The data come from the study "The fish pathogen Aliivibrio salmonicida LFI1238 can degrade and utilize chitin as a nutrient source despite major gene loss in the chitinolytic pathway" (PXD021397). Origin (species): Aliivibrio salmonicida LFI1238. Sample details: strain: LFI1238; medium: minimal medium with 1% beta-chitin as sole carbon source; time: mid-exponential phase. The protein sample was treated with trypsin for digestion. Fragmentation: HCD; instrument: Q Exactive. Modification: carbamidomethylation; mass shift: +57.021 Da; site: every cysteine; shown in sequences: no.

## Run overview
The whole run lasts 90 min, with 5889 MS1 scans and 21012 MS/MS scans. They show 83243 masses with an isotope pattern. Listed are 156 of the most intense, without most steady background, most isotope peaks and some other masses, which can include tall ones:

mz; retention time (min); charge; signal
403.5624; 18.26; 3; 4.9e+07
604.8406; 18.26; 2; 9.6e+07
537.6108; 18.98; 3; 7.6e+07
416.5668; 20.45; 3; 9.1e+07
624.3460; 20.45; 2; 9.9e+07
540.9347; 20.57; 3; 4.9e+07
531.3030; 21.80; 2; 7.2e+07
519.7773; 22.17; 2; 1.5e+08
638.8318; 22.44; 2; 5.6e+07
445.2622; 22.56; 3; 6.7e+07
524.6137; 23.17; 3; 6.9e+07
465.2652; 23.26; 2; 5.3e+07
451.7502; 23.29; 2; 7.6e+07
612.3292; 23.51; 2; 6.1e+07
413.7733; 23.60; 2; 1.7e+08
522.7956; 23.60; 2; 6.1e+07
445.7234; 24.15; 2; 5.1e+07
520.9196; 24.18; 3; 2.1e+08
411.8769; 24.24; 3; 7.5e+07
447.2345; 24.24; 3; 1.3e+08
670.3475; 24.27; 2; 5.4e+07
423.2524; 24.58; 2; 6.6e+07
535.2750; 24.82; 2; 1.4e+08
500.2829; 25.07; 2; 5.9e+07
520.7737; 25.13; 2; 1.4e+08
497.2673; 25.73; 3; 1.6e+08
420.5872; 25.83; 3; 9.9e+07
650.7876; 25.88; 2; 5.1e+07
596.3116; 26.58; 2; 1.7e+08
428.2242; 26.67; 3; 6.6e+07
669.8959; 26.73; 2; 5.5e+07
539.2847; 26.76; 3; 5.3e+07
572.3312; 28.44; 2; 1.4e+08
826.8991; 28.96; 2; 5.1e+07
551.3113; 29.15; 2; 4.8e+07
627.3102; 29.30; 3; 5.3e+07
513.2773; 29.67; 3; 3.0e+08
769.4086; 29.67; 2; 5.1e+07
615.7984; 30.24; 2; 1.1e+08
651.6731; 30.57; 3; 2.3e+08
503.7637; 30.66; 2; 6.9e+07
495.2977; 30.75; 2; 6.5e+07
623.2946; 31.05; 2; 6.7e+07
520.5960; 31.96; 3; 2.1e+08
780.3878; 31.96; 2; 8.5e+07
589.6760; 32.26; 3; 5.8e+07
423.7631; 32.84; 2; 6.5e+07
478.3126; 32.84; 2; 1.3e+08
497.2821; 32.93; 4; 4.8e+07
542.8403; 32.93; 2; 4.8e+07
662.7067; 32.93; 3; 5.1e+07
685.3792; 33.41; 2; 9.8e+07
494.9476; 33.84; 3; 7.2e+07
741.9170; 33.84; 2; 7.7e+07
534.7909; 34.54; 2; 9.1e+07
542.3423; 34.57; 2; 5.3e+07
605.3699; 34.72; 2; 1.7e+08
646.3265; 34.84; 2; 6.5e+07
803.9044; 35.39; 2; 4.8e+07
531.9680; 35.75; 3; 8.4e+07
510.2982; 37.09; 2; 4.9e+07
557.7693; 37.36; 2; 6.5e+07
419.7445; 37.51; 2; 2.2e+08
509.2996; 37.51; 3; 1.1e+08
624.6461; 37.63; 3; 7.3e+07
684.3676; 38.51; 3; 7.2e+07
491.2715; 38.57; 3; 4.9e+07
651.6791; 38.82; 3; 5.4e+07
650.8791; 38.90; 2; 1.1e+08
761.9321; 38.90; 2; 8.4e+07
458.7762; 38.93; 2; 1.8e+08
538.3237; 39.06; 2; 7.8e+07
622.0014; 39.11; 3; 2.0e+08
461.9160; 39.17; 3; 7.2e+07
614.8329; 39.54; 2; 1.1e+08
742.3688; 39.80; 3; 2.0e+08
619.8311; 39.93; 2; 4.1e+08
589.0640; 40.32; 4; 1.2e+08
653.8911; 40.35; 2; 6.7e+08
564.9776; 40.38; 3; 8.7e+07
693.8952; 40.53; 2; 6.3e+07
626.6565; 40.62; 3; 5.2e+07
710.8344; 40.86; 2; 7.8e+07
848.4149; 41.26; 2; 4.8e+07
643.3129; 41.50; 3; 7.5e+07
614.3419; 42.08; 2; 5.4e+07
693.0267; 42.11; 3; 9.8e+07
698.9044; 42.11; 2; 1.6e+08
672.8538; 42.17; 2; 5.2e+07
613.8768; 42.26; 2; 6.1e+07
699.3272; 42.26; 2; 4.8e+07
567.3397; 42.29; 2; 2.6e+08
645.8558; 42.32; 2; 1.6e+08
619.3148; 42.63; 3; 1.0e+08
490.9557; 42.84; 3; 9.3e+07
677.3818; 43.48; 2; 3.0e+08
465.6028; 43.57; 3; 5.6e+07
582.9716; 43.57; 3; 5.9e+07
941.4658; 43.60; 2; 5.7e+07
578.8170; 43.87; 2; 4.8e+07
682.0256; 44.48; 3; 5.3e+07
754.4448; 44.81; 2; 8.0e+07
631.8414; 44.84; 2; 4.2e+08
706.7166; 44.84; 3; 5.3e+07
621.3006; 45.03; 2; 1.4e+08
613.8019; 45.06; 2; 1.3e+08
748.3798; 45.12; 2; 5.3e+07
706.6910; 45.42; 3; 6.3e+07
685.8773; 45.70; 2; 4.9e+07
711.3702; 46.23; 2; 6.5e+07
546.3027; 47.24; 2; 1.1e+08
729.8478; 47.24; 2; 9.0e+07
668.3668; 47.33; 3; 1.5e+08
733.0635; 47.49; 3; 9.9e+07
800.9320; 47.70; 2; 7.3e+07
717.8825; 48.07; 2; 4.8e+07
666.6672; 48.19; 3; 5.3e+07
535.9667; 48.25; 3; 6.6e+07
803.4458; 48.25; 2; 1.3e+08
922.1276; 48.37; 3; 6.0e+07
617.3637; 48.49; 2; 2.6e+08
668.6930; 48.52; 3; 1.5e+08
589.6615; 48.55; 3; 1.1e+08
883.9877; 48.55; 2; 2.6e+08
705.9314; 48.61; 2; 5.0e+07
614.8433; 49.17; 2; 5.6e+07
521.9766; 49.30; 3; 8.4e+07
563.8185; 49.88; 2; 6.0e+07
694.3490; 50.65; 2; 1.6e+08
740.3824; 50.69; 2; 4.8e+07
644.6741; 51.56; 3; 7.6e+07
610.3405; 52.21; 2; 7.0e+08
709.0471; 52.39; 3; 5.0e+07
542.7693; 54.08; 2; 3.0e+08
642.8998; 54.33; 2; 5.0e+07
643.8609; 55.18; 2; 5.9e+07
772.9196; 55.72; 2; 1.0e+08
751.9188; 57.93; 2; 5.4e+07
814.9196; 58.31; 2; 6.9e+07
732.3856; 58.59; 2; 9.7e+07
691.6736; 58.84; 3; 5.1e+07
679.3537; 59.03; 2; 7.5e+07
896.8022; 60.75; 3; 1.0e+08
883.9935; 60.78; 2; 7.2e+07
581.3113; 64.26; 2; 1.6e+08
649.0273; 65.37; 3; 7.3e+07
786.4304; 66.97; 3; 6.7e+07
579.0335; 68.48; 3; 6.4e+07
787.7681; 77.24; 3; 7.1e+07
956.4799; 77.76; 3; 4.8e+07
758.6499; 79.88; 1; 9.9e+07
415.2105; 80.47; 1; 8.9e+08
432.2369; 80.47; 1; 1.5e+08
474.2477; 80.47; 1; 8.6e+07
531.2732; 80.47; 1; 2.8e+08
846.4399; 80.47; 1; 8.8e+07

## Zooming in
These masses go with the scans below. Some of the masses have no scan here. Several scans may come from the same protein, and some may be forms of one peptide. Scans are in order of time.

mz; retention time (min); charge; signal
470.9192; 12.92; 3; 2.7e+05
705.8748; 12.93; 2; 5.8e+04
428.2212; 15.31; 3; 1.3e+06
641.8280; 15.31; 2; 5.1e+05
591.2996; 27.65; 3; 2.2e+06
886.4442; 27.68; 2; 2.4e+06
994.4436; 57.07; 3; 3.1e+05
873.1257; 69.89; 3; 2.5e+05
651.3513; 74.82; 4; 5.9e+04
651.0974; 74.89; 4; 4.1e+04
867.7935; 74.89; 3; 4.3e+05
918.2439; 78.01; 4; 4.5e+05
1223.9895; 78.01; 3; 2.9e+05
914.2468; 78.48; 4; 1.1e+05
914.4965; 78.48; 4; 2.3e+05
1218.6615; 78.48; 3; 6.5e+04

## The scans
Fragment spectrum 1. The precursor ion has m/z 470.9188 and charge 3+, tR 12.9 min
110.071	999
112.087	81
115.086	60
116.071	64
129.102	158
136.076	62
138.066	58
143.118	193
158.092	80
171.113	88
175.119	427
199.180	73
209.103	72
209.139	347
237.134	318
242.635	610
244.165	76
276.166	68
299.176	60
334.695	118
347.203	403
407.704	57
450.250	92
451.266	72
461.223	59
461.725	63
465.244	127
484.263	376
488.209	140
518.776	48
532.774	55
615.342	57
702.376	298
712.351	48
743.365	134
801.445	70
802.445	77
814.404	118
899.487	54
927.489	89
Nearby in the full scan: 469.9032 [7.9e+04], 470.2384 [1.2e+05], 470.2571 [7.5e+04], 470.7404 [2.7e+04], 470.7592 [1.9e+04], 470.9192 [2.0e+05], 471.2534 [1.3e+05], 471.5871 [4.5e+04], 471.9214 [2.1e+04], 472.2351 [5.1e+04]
What each peak is: 175.119 = y1 +R | 276.166 = y2 +T | 347.203 = y3 +A | 484.263 = y4 +H | 242.635 = y4²⁺ | 299.176 = y5²⁺ +L | 334.695 = y6²⁺ +A | 743.365 = b6 | 814.404 = b7 +A | 407.704 = b7²⁺ | 927.489 = b8 +L | 532.774 = b9²⁺ +H | 158.092 = y1-NH3 | 899.487 = a8 | 465.244 = precursor-NH3³⁺ | 209.103 = internal-HA | 110.071 = imm H | 112.087 = imm R-NH3
Potential peptides: {"KDRVEDALHATR": 0.99}

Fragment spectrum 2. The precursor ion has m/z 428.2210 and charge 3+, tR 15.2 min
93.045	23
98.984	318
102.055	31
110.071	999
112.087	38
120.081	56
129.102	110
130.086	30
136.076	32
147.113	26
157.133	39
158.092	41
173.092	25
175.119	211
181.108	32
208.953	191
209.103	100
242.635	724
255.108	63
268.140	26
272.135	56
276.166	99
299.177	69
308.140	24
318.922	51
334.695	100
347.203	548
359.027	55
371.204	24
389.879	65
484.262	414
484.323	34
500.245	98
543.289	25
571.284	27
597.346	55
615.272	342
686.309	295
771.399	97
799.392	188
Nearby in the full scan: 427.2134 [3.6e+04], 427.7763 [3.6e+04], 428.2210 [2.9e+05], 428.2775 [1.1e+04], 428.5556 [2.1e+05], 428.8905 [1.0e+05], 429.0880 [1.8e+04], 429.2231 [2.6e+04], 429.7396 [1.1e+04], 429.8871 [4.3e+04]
Relative to scan 1, the neutral mass is about 128.09 Da lighter. The peaks in common include scan 1's y1, y2, y3, y4, y4²⁺, y5²⁺ and y6²⁺. Moved by the same mass: that scan's b6 to 615.272 (b5 here), b7 to 686.309 (b6 here), b8 to 799.392 (b7 here).
What each peak is: 175.119 = y1 +R | 276.166 = y2 +T | 347.203 = y3 +A | 484.262 = y4 +H | 242.635 = y4²⁺ | 597.346 = y5 +L | 299.177 = y5²⁺ | 334.695 = y6²⁺ +A | 389.879 = y10³⁺ | 272.135 = b2 +DR | 371.204 = b3 +V | 500.245 = b4 +E | 615.272 = b5 +D | 308.140 = b5²⁺ | 686.309 = b6 +A | 799.392 = b7 +L | 158.092 = y1-NH3 | 255.108 = b2-NH3 | 771.399 = a7 | 173.092 = internal-AT | 181.108 = internal-HA-CO | 209.103 = internal-HA | 102.055 = imm E | 110.071 = imm H | 112.087 = imm R-NH3
Potential peptides: {"DRVEDALHATR": 0.99}

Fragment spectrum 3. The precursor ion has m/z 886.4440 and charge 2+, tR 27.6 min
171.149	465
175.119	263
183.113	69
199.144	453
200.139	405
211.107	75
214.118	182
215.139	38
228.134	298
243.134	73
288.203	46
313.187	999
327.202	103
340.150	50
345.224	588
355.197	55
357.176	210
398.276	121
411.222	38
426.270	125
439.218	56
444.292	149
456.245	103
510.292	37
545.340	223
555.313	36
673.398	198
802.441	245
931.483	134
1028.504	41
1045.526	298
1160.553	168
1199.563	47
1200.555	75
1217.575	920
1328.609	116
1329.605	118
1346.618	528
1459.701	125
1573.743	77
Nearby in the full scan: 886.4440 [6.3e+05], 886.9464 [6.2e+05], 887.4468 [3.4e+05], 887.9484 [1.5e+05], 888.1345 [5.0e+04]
What each peak is: 175.119 = y1 +R | 288.203 = y2 +I | 345.224 = y3 +G | 444.292 = y4 +V | 545.340 = y5 +T | 673.398 = y6 +Q | 802.441 = y7 +E | 931.483 = y8 +E | 1045.526 = y9 +N | 1160.553 = y10 +D | 1217.575 = y11 +G | 1346.618 = y12 +E | 1459.701 = y13 +L | 1573.743 = y14 +N | 199.144 = b2 +VV | 313.187 = b3 +N | 426.270 = b4 +L | 555.313 = b5 +E | 1028.504 = y9-NH3 | 1199.563 = y11-H2O | 1200.555 = y11-NH3 | 171.149 = a2 | 398.276 = a4 | 200.139 = internal-NL-CO | 214.118 = internal-VN | 215.139 = internal-LE-CO | 228.134 = internal-NL | 243.134 = internal-LE | 327.202 = internal-VNL | 357.176 = internal-NLE | 456.245 = internal-VNLE
Potential peptides: {"VVNLEGDNEEQTVGIR": 0.99}

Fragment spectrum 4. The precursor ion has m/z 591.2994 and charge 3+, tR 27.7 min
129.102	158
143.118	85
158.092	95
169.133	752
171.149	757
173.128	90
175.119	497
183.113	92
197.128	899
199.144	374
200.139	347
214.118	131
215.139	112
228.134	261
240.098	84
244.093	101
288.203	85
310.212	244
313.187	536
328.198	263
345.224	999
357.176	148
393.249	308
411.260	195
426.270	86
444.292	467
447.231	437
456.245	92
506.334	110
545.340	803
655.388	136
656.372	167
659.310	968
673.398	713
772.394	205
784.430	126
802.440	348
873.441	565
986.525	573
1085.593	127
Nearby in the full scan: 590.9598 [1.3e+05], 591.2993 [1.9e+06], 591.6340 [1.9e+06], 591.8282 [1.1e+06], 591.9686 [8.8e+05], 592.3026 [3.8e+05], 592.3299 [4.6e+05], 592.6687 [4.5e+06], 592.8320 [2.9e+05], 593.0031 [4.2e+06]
Same neutral mass as scan 3, at another charge and at about the same time. The peaks in common include scan 3's b4, y1, y2, y3, y4, y5, y6 and y7.
What each peak is: 175.119 = y1 +R | 288.203 = y2 +I | 345.224 = y3 +G | 444.292 = y4 +V | 545.340 = y5 +T | 673.398 = y6 +Q | 802.440 = y7 +E | 199.144 = b2 +VV | 313.187 = b3 +N | 426.270 = b4 +L | 158.092 = y1-NH3 | 328.198 = y3-NH3 | 655.388 = y6-H2O | 656.372 = y6-NH3 | 784.430 = y7-H2O | 171.149 = a2 | 200.139 = internal-NL-CO | 214.118 = internal-VN | 228.134 = internal-NL | 244.093 = internal-NE | 357.176 = internal-NLE | 456.245 = internal-VNLE
Potential peptides: {"VVNLEGDNEEQTVGIR": 0.99}

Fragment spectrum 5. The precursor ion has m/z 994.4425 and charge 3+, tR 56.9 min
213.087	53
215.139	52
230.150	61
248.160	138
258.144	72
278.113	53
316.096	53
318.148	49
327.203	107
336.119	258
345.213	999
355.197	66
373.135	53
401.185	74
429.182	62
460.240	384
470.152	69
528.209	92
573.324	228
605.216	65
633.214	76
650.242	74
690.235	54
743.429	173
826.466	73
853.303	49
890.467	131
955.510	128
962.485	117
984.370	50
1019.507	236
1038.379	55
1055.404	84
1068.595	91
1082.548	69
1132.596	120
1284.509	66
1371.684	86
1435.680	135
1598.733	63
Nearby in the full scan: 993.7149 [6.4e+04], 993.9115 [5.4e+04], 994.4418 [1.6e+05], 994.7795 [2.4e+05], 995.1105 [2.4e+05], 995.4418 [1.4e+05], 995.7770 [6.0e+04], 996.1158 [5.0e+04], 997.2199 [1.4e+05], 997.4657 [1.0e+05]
What each peak is: 248.160 = y2 +TK | 345.213 = y3 +P | 460.240 = y4 +D | 573.324 = y5 +L | 743.429 = y7 +GI | 890.467 = y8 +M[+15.9949] | 1019.507 = y9 +E | 1132.596 = y10 +I | 1435.680 = y13 +GDM | 1598.733 = y14 +Y | 373.135 = b4 | 650.242 = b6 +NY | 984.370 = b9 +GYN | 1055.404 = b10 +A | 1284.509 = b13 +ATG | 230.150 = y2-H2O | 327.203 = y3-H2O | 826.466 = y8-CH4SO | 955.510 = y9-CH4SO | 1068.595 = y10-CH4SO | 1371.684 = y13-CH4SO | 470.152 = b5-NH3 | 633.214 = b6-NH3 | 690.235 = b7-NH3 | 853.303 = b8-NH3 | 1038.379 = b10-NH3 | 213.087 = internal-DP | 258.144 = internal-TGV | 278.113 = internal-NY | 318.148 = internal-M[+15.9949]GI | 336.119 = internal-YGD
Potential peptides: {"AGEDNYGYNAATGVYGDMIEM[+15.9949]GILDPTK": 0.99}

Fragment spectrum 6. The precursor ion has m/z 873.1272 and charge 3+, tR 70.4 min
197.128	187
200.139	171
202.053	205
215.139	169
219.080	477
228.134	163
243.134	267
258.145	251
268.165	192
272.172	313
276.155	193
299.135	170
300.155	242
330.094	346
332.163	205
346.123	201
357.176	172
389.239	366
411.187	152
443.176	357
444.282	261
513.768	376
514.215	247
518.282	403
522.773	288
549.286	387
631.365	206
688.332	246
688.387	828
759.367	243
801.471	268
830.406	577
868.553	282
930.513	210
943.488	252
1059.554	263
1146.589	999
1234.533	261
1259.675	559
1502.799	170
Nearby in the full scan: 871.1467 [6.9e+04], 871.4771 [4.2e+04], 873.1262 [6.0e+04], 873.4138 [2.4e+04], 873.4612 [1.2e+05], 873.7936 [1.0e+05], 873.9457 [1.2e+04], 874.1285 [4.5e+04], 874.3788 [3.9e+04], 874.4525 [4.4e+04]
What each peak is: 276.155 = y2 +EK | 389.239 = y3 +L | 518.282 = y4 +E | 631.365 = y5 +L | 688.387 = y6 +G | 801.471 = y7 +I | 930.513 = y8 +E | 1059.554 = y9 +E | 1146.589 = y10 +S | 1259.675 = y11 +I | 1502.799 = y14 +GSV | 219.080 = b2 +AM[+15.9949] | 332.163 = b3 +L | 688.332 = b6 +QDI | 759.367 = b7 +A | 830.406 = b8 +A | 943.488 = b9 +L | 258.145 = y2-H2O | 268.165 = b3-CH4SO | 197.128 = internal-LT-H2O | 215.139 = internal-LT | 243.134 = internal-EI | 300.155 = internal-DIA | 346.123 = internal-SEE | 357.176 = internal-LQD
Potential peptides: {"AM[+15.9949]LQDIAALTAGSVISEEIGLELEK": 0.99}

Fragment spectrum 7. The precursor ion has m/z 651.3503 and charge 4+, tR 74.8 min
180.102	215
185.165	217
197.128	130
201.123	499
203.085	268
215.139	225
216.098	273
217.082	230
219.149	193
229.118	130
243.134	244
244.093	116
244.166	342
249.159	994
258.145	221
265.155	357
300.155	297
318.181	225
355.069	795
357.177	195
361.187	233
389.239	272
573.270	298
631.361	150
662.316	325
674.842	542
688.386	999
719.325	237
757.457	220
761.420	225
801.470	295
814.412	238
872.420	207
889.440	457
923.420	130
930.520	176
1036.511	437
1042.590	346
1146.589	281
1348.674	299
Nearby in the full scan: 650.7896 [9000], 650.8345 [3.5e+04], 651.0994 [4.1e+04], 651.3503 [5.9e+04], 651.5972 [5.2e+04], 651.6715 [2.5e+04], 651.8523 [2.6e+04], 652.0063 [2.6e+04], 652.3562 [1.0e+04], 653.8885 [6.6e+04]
What each peak is: 389.239 = y3 +LEK | 631.361 = y5 +LE | 688.386 = y6 +G | 801.470 = y7 +I | 930.520 = y8 +E | 1146.589 = y10 +SE | 203.085 = b2 +AM | 814.412 = b8 | 258.145 = y2-H2O | 216.098 = internal-AGS | 300.155 = internal-DIA | 357.177 = internal-LQD
Potential peptides: {"AMLQDIAALTAGSVISEEIGLELEK picked at isotope +1": 0.90}

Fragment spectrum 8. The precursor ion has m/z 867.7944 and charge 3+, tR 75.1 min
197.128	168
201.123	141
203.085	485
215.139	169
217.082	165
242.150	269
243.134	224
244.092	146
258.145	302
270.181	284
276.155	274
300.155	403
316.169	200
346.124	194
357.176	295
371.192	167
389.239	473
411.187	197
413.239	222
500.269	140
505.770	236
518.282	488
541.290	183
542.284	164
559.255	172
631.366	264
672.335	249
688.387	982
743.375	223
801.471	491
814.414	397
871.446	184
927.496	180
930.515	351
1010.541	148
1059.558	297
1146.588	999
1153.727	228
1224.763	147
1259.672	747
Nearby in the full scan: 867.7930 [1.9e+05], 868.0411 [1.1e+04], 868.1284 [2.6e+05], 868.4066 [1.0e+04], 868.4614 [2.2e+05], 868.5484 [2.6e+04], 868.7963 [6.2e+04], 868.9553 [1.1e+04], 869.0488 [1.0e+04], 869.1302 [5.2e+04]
Against scan 6, the neutral mass is about 16.00 Da lighter. Shared peaks include that scan's y4, y5, y6, y7, y8, y9, y10 and y11. Shifted by that mass: that scan's b2 to 203.085, b3 to 316.169, b6 to 672.335, b7 to 743.375, b8 to 814.414.
What each peak is: 276.155 = y2 +EK | 389.239 = y3 +L | 518.282 = y4 +E | 631.366 = y5 +L | 688.387 = y6 +G | 801.471 = y7 +I | 930.515 = y8 +E | 1059.558 = y9 +E | 1146.588 = y10 +S | 1259.672 = y11 +I | 203.085 = b2 +AM | 316.169 = b3 +L | 559.255 = b5 +QD | 672.335 = b6 +I | 743.375 = b7 +A | 814.414 = b8 +A | 927.496 = b9 +L | 258.145 = y2-H2O | 500.269 = y4-H2O | 1010.541 = b10-H2O | 197.128 = internal-LT-H2O | 201.123 = internal-IS | 215.139 = internal-LT | 217.082 = internal-SE | 242.150 = internal-LQ | 243.134 = internal-EI | 244.092 = internal-QD | 300.155 = internal-DIA | 346.124 = internal-SEE | 357.176 = internal-LQD | 371.192 = internal-DIAA | 413.239 = internal-EIGL
Potential peptides: {"AMLQDIAALTAGSVISEEIGLELEK": 0.99}

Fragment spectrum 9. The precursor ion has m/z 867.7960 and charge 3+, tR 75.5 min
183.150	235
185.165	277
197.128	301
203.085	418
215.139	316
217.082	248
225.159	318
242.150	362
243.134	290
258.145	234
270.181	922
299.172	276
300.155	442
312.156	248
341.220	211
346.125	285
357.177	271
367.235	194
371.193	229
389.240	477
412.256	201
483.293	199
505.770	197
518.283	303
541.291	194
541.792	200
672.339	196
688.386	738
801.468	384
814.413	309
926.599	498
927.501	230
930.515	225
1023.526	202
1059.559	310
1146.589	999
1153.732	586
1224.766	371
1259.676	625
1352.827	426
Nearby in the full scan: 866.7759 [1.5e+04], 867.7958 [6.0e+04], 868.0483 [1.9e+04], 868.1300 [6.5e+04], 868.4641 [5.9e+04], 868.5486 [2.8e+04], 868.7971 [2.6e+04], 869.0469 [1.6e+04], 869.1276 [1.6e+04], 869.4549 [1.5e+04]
The same precursor as scan 8 and at about the same time. Recurring here: scan 8's y3, y4, y6, y7, y8, y9, y10 and y11.
What each peak is: 389.240 = y3 +LEK | 518.283 = y4 +E | 688.386 = y6 +GL | 801.468 = y7 +I | 930.515 = y8 +E | 1059.559 = y9 +E | 1146.589 = y10 +S | 1259.676 = y11 +I | 203.085 = b2 +AM | 672.339 = b6 | 814.413 = b8 +AA | 927.501 = b9 +L | 258.145 = y2-H2O | 300.155 = internal-DIA | 346.125 = internal-SEE | 357.177 = internal-LQD | 371.193 = internal-DIAA
Potential peptides: {"AMLQDIAALTAGSVISEEIGLELEK": 0.99}

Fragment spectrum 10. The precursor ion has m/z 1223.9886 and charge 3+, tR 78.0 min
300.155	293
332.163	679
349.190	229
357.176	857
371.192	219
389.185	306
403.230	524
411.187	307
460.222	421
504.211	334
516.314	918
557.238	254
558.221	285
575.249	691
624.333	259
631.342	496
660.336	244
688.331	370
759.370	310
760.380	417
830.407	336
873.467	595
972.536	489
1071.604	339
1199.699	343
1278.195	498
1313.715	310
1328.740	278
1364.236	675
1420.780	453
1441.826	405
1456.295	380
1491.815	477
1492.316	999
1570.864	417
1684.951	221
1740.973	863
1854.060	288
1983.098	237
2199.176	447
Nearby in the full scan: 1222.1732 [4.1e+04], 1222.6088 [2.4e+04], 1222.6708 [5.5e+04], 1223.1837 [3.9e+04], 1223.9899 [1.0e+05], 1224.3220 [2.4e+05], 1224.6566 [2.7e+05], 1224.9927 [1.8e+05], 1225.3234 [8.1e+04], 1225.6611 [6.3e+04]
Relative to scan 6, this peptide measures about 1052.58 Da heavier. Recurring here: scan 6's b3, b6, b7 and b8. Moved by the same mass: that scan's y2 to 1328.740 (y12 here), y3 to 1441.826 (y13 here), y4 to 1570.864 (y14 here), y6 to 1740.973 (y16 here), y7 to 1854.060 (y17 here).
What each peak is: 403.230 = y4 | 516.314 = y5 +L | 631.342 = y6 +D | 760.380 = y7 +E | 873.467 = y8 +L | 972.536 = y9 +V | 1071.604 = y10 +V | 1199.699 = y11 +K | 1328.740 = y12 +E | 1441.826 = y13 +L | 1570.864 = y14 +E | 1740.973 = y16 +GL | 1854.060 = y17 +I | 1983.098 = y18 +E | 2199.176 = y20 +SE | 1278.195 = y24²⁺ | 1313.715 = y25²⁺ +A | 1364.236 = y26²⁺ +T | 1420.780 = y27²⁺ +L | 1456.295 = y28²⁺ +A | 1491.815 = y29²⁺ +A | 332.163 = b3 +AM[+15.9949]L | 460.222 = b4 +Q | 575.249 = b5 +D | 688.331 = b6 +I | 759.370 = b7 +A | 830.407 = b8 +A | 557.238 = b5-H2O | 558.221 = b5-NH3 | 624.333 = b6-CH4SO | 660.336 = a6 | 300.155 = internal-DIA | 357.176 = internal-LQD | 371.192 = internal-DIAA | 389.185 = internal-M[+15.9949]LQ | 504.211 = internal-M[+15.9949]LQD | 1492.316 = y29²⁺+i
Potential peptides: {"AM[+15.9949]LQDIAALTAGSVISEEIGLELEKVVLEDLGQAK": 0.99}

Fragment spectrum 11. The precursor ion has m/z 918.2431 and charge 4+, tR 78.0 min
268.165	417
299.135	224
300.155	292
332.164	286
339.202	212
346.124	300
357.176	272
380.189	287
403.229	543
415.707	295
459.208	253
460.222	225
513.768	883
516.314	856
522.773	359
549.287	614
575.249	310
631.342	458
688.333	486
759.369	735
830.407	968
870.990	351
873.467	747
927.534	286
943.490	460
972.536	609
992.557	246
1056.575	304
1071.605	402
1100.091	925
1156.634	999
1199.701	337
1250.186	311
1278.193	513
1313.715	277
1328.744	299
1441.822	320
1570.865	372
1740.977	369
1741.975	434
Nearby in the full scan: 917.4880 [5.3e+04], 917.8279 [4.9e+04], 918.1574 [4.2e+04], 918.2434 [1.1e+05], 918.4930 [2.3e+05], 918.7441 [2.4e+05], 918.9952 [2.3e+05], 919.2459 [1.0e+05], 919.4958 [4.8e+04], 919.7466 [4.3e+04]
The same neutral mass as scan 10, at another charge and at about the same time. Recurring here: that scan's y10, y11, y12, y13, y14, y16, y24²⁺ and y25²⁺.
What each peak is: 403.229 = y4 | 516.314 = y5 +L | 631.342 = y6 +D | 873.467 = y8 +LE | 972.536 = y9 +V | 1071.605 = y10 +V | 1199.701 = y11 +K | 1328.744 = y12 +E | 1441.822 = y13 +L | 1570.865 = y14 +E | 1740.977 = y16 +GL | 870.990 = y16²⁺ | 927.534 = y17²⁺ +I | 1056.575 = y19²⁺ +EE | 1100.091 = y20²⁺ +S | 1156.634 = y21²⁺ +I | 1278.193 = y24²⁺ +GSV | 1313.715 = y25²⁺ +A | 332.164 = b3 +AM[+15.9949]L | 460.222 = b4 +Q | 575.249 = b5 +D | 688.333 = b6 +I | 759.369 = b7 +A | 830.407 = b8 +A | 943.490 = b9 +L | 268.165 = b3-CH4SO | 300.155 = internal-DIA | 346.124 = internal-SEE | 357.176 = internal-LQD | 459.208 = internal-ISEE | 1741.975 = y16+i
Potential peptides: {"AM[+15.9949]LQDIAALTAGSVISEEIGLELEKVVLEDLGQAK": 0.99}

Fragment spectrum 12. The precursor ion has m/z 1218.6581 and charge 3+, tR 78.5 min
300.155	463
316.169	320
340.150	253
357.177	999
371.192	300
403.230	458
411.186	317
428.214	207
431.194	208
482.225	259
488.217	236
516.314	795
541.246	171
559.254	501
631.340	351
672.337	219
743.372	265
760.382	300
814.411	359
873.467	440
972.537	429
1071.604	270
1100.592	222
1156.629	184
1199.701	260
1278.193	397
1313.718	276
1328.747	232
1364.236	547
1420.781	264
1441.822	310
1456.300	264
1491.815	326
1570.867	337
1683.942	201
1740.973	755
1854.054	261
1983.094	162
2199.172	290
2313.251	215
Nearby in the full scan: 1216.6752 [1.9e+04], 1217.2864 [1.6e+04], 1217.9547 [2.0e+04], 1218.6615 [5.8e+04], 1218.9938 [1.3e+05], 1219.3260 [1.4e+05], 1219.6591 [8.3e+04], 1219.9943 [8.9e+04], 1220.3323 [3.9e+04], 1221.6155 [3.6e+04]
Against scan 11, the neutral mass is about 15.99 Da lighter. Shared peaks include scan 11's y11, y12, y13, y14, y16, y21²⁺, y24²⁺ and y25²⁺. Shifted by that mass: scan 11's b3 to 316.169, b5 to 559.254, b6 to 672.337, b7 to 743.372, b8 to 814.411.
What each peak is: 403.230 = y4 | 516.314 = y5 +L | 631.340 = y6 +D | 760.382 = y7 +E | 873.467 = y8 +L | 972.537 = y9 +V | 1071.604 = y10 +V | 1199.701 = y11 +K | 1328.747 = y12 +E | 1441.822 = y13 +L | 1570.867 = y14 +E | 1683.942 = y15 +L | 1740.973 = y16 +G | 1854.054 = y17 +I | 1983.094 = y18 +E | 2199.172 = y20 +SE | 1156.629 = y21²⁺ +I | 1278.193 = y24²⁺ +GSV | 1313.718 = y25²⁺ +A | 1364.236 = y26²⁺ +T | 1420.781 = y27²⁺ +L | 1456.300 = y28²⁺ +A | 1491.815 = y29²⁺ +A | 316.169 = b3 +AML | 559.254 = b5 +QD | 672.337 = b6 +I | 743.372 = b7 +A | 814.411 = b8 +A | 541.246 = b5-H2O | 300.155 = internal-DIA | 357.177 = internal-LQD | 371.192 = internal-DIAA | 428.214 = internal-QDIA | 488.217 = internal-MLQD
Potential peptides: {"AMLQDIAALTAGSVISEEIGLELEKVVLEDLGQAK": 0.98}

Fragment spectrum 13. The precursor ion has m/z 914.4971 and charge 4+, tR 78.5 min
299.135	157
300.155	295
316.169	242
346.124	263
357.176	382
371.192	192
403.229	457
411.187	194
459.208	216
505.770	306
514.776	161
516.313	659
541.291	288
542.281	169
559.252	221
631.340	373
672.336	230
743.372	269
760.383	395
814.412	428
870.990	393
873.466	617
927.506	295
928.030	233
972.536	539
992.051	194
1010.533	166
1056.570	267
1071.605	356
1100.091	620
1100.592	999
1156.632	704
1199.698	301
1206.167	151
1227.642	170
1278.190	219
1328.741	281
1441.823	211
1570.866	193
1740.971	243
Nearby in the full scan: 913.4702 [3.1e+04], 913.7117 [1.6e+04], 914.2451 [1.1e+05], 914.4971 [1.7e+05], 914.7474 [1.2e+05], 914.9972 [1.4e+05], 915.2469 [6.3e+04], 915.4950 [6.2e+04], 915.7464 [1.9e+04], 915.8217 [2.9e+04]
What each peak is: 403.229 = y4 | 516.313 = y5 +L | 631.340 = y6 +D | 760.383 = y7 +E | 873.466 = y8 +L | 972.536 = y9 +V | 1071.605 = y10 +V | 1199.698 = y11 +K | 1328.741 = y12 +E | 1441.823 = y13 +L | 1570.866 = y14 +E | 1740.971 = y16 +GL | 870.990 = y16²⁺ | 992.051 = y18²⁺ +EI | 1056.570 = y19²⁺ +E | 1100.091 = y20²⁺ +S | 1156.632 = y21²⁺ +I | 1206.167 = y22²⁺ +V | 1278.190 = y24²⁺ +GS | 316.169 = b3 +AML | 559.252 = b5 +QD | 672.336 = b6 +I | 743.372 = b7 +A | 814.412 = b8 +A | 1010.533 = b10-H2O | 300.155 = internal-DIA | 346.124 = internal-SEE | 357.176 = internal-LQD | 371.192 = internal-DIAA | 459.208 = internal-ISEE | 1100.592 = y20²⁺+i
Potential peptides: {"AMLQDIAALTAGSVISEEIGLELEKVVLEDLGQAK picked at isotope +1": 0.99}

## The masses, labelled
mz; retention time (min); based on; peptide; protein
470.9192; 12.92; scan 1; KDRVEDALHATR; groL1
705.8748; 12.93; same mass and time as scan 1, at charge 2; KDRVEDALHATR; groL1
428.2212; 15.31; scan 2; DRVEDALHATR; groL1
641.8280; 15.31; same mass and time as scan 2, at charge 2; DRVEDALHATR; groL1
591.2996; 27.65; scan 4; VVNLEGDNEEQTVGIR; groL1
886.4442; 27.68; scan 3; VVNLEGDNEEQTVGIR; groL1
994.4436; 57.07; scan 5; AGEDNYGYNAATGVYGDMIEM[+15.9949]GILDPTK; groL1
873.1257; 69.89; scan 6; AM[+15.9949]LQDIAALTAGSVISEEIGLELEK; groL1
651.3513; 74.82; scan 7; AMLQDIAALTAGSVISEEIGLELEK picked at isotope +1; groL1
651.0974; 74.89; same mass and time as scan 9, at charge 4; AMLQDIAALTAGSVISEEIGLELEK; groL1
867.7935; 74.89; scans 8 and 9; AMLQDIAALTAGSVISEEIGLELEK; groL1
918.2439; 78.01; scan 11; AM[+15.9949]LQDIAALTAGSVISEEIGLELEKVVLEDLGQAK; groL1
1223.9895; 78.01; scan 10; AM[+15.9949]LQDIAALTAGSVISEEIGLELEKVVLEDLGQAK; groL1
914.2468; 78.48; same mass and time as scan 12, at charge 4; AMLQDIAALTAGSVISEEIGLELEKVVLEDLGQAK; groL1
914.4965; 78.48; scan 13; AMLQDIAALTAGSVISEEIGLELEKVVLEDLGQAK picked at isotope +1; groL1
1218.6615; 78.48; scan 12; AMLQDIAALTAGSVISEEIGLELEKVVLEDLGQAK; groL1

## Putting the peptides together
- Scans 1, 2, 3, 4, 5, 6, 7, 8, 9, 10, 11, 12 and 13: 6 peptides of Chaperonin GroEL (groL1, B6ENX0). These scans cover residues 287-321, 393-404, 426-441 and 471-498 of its 545 residues.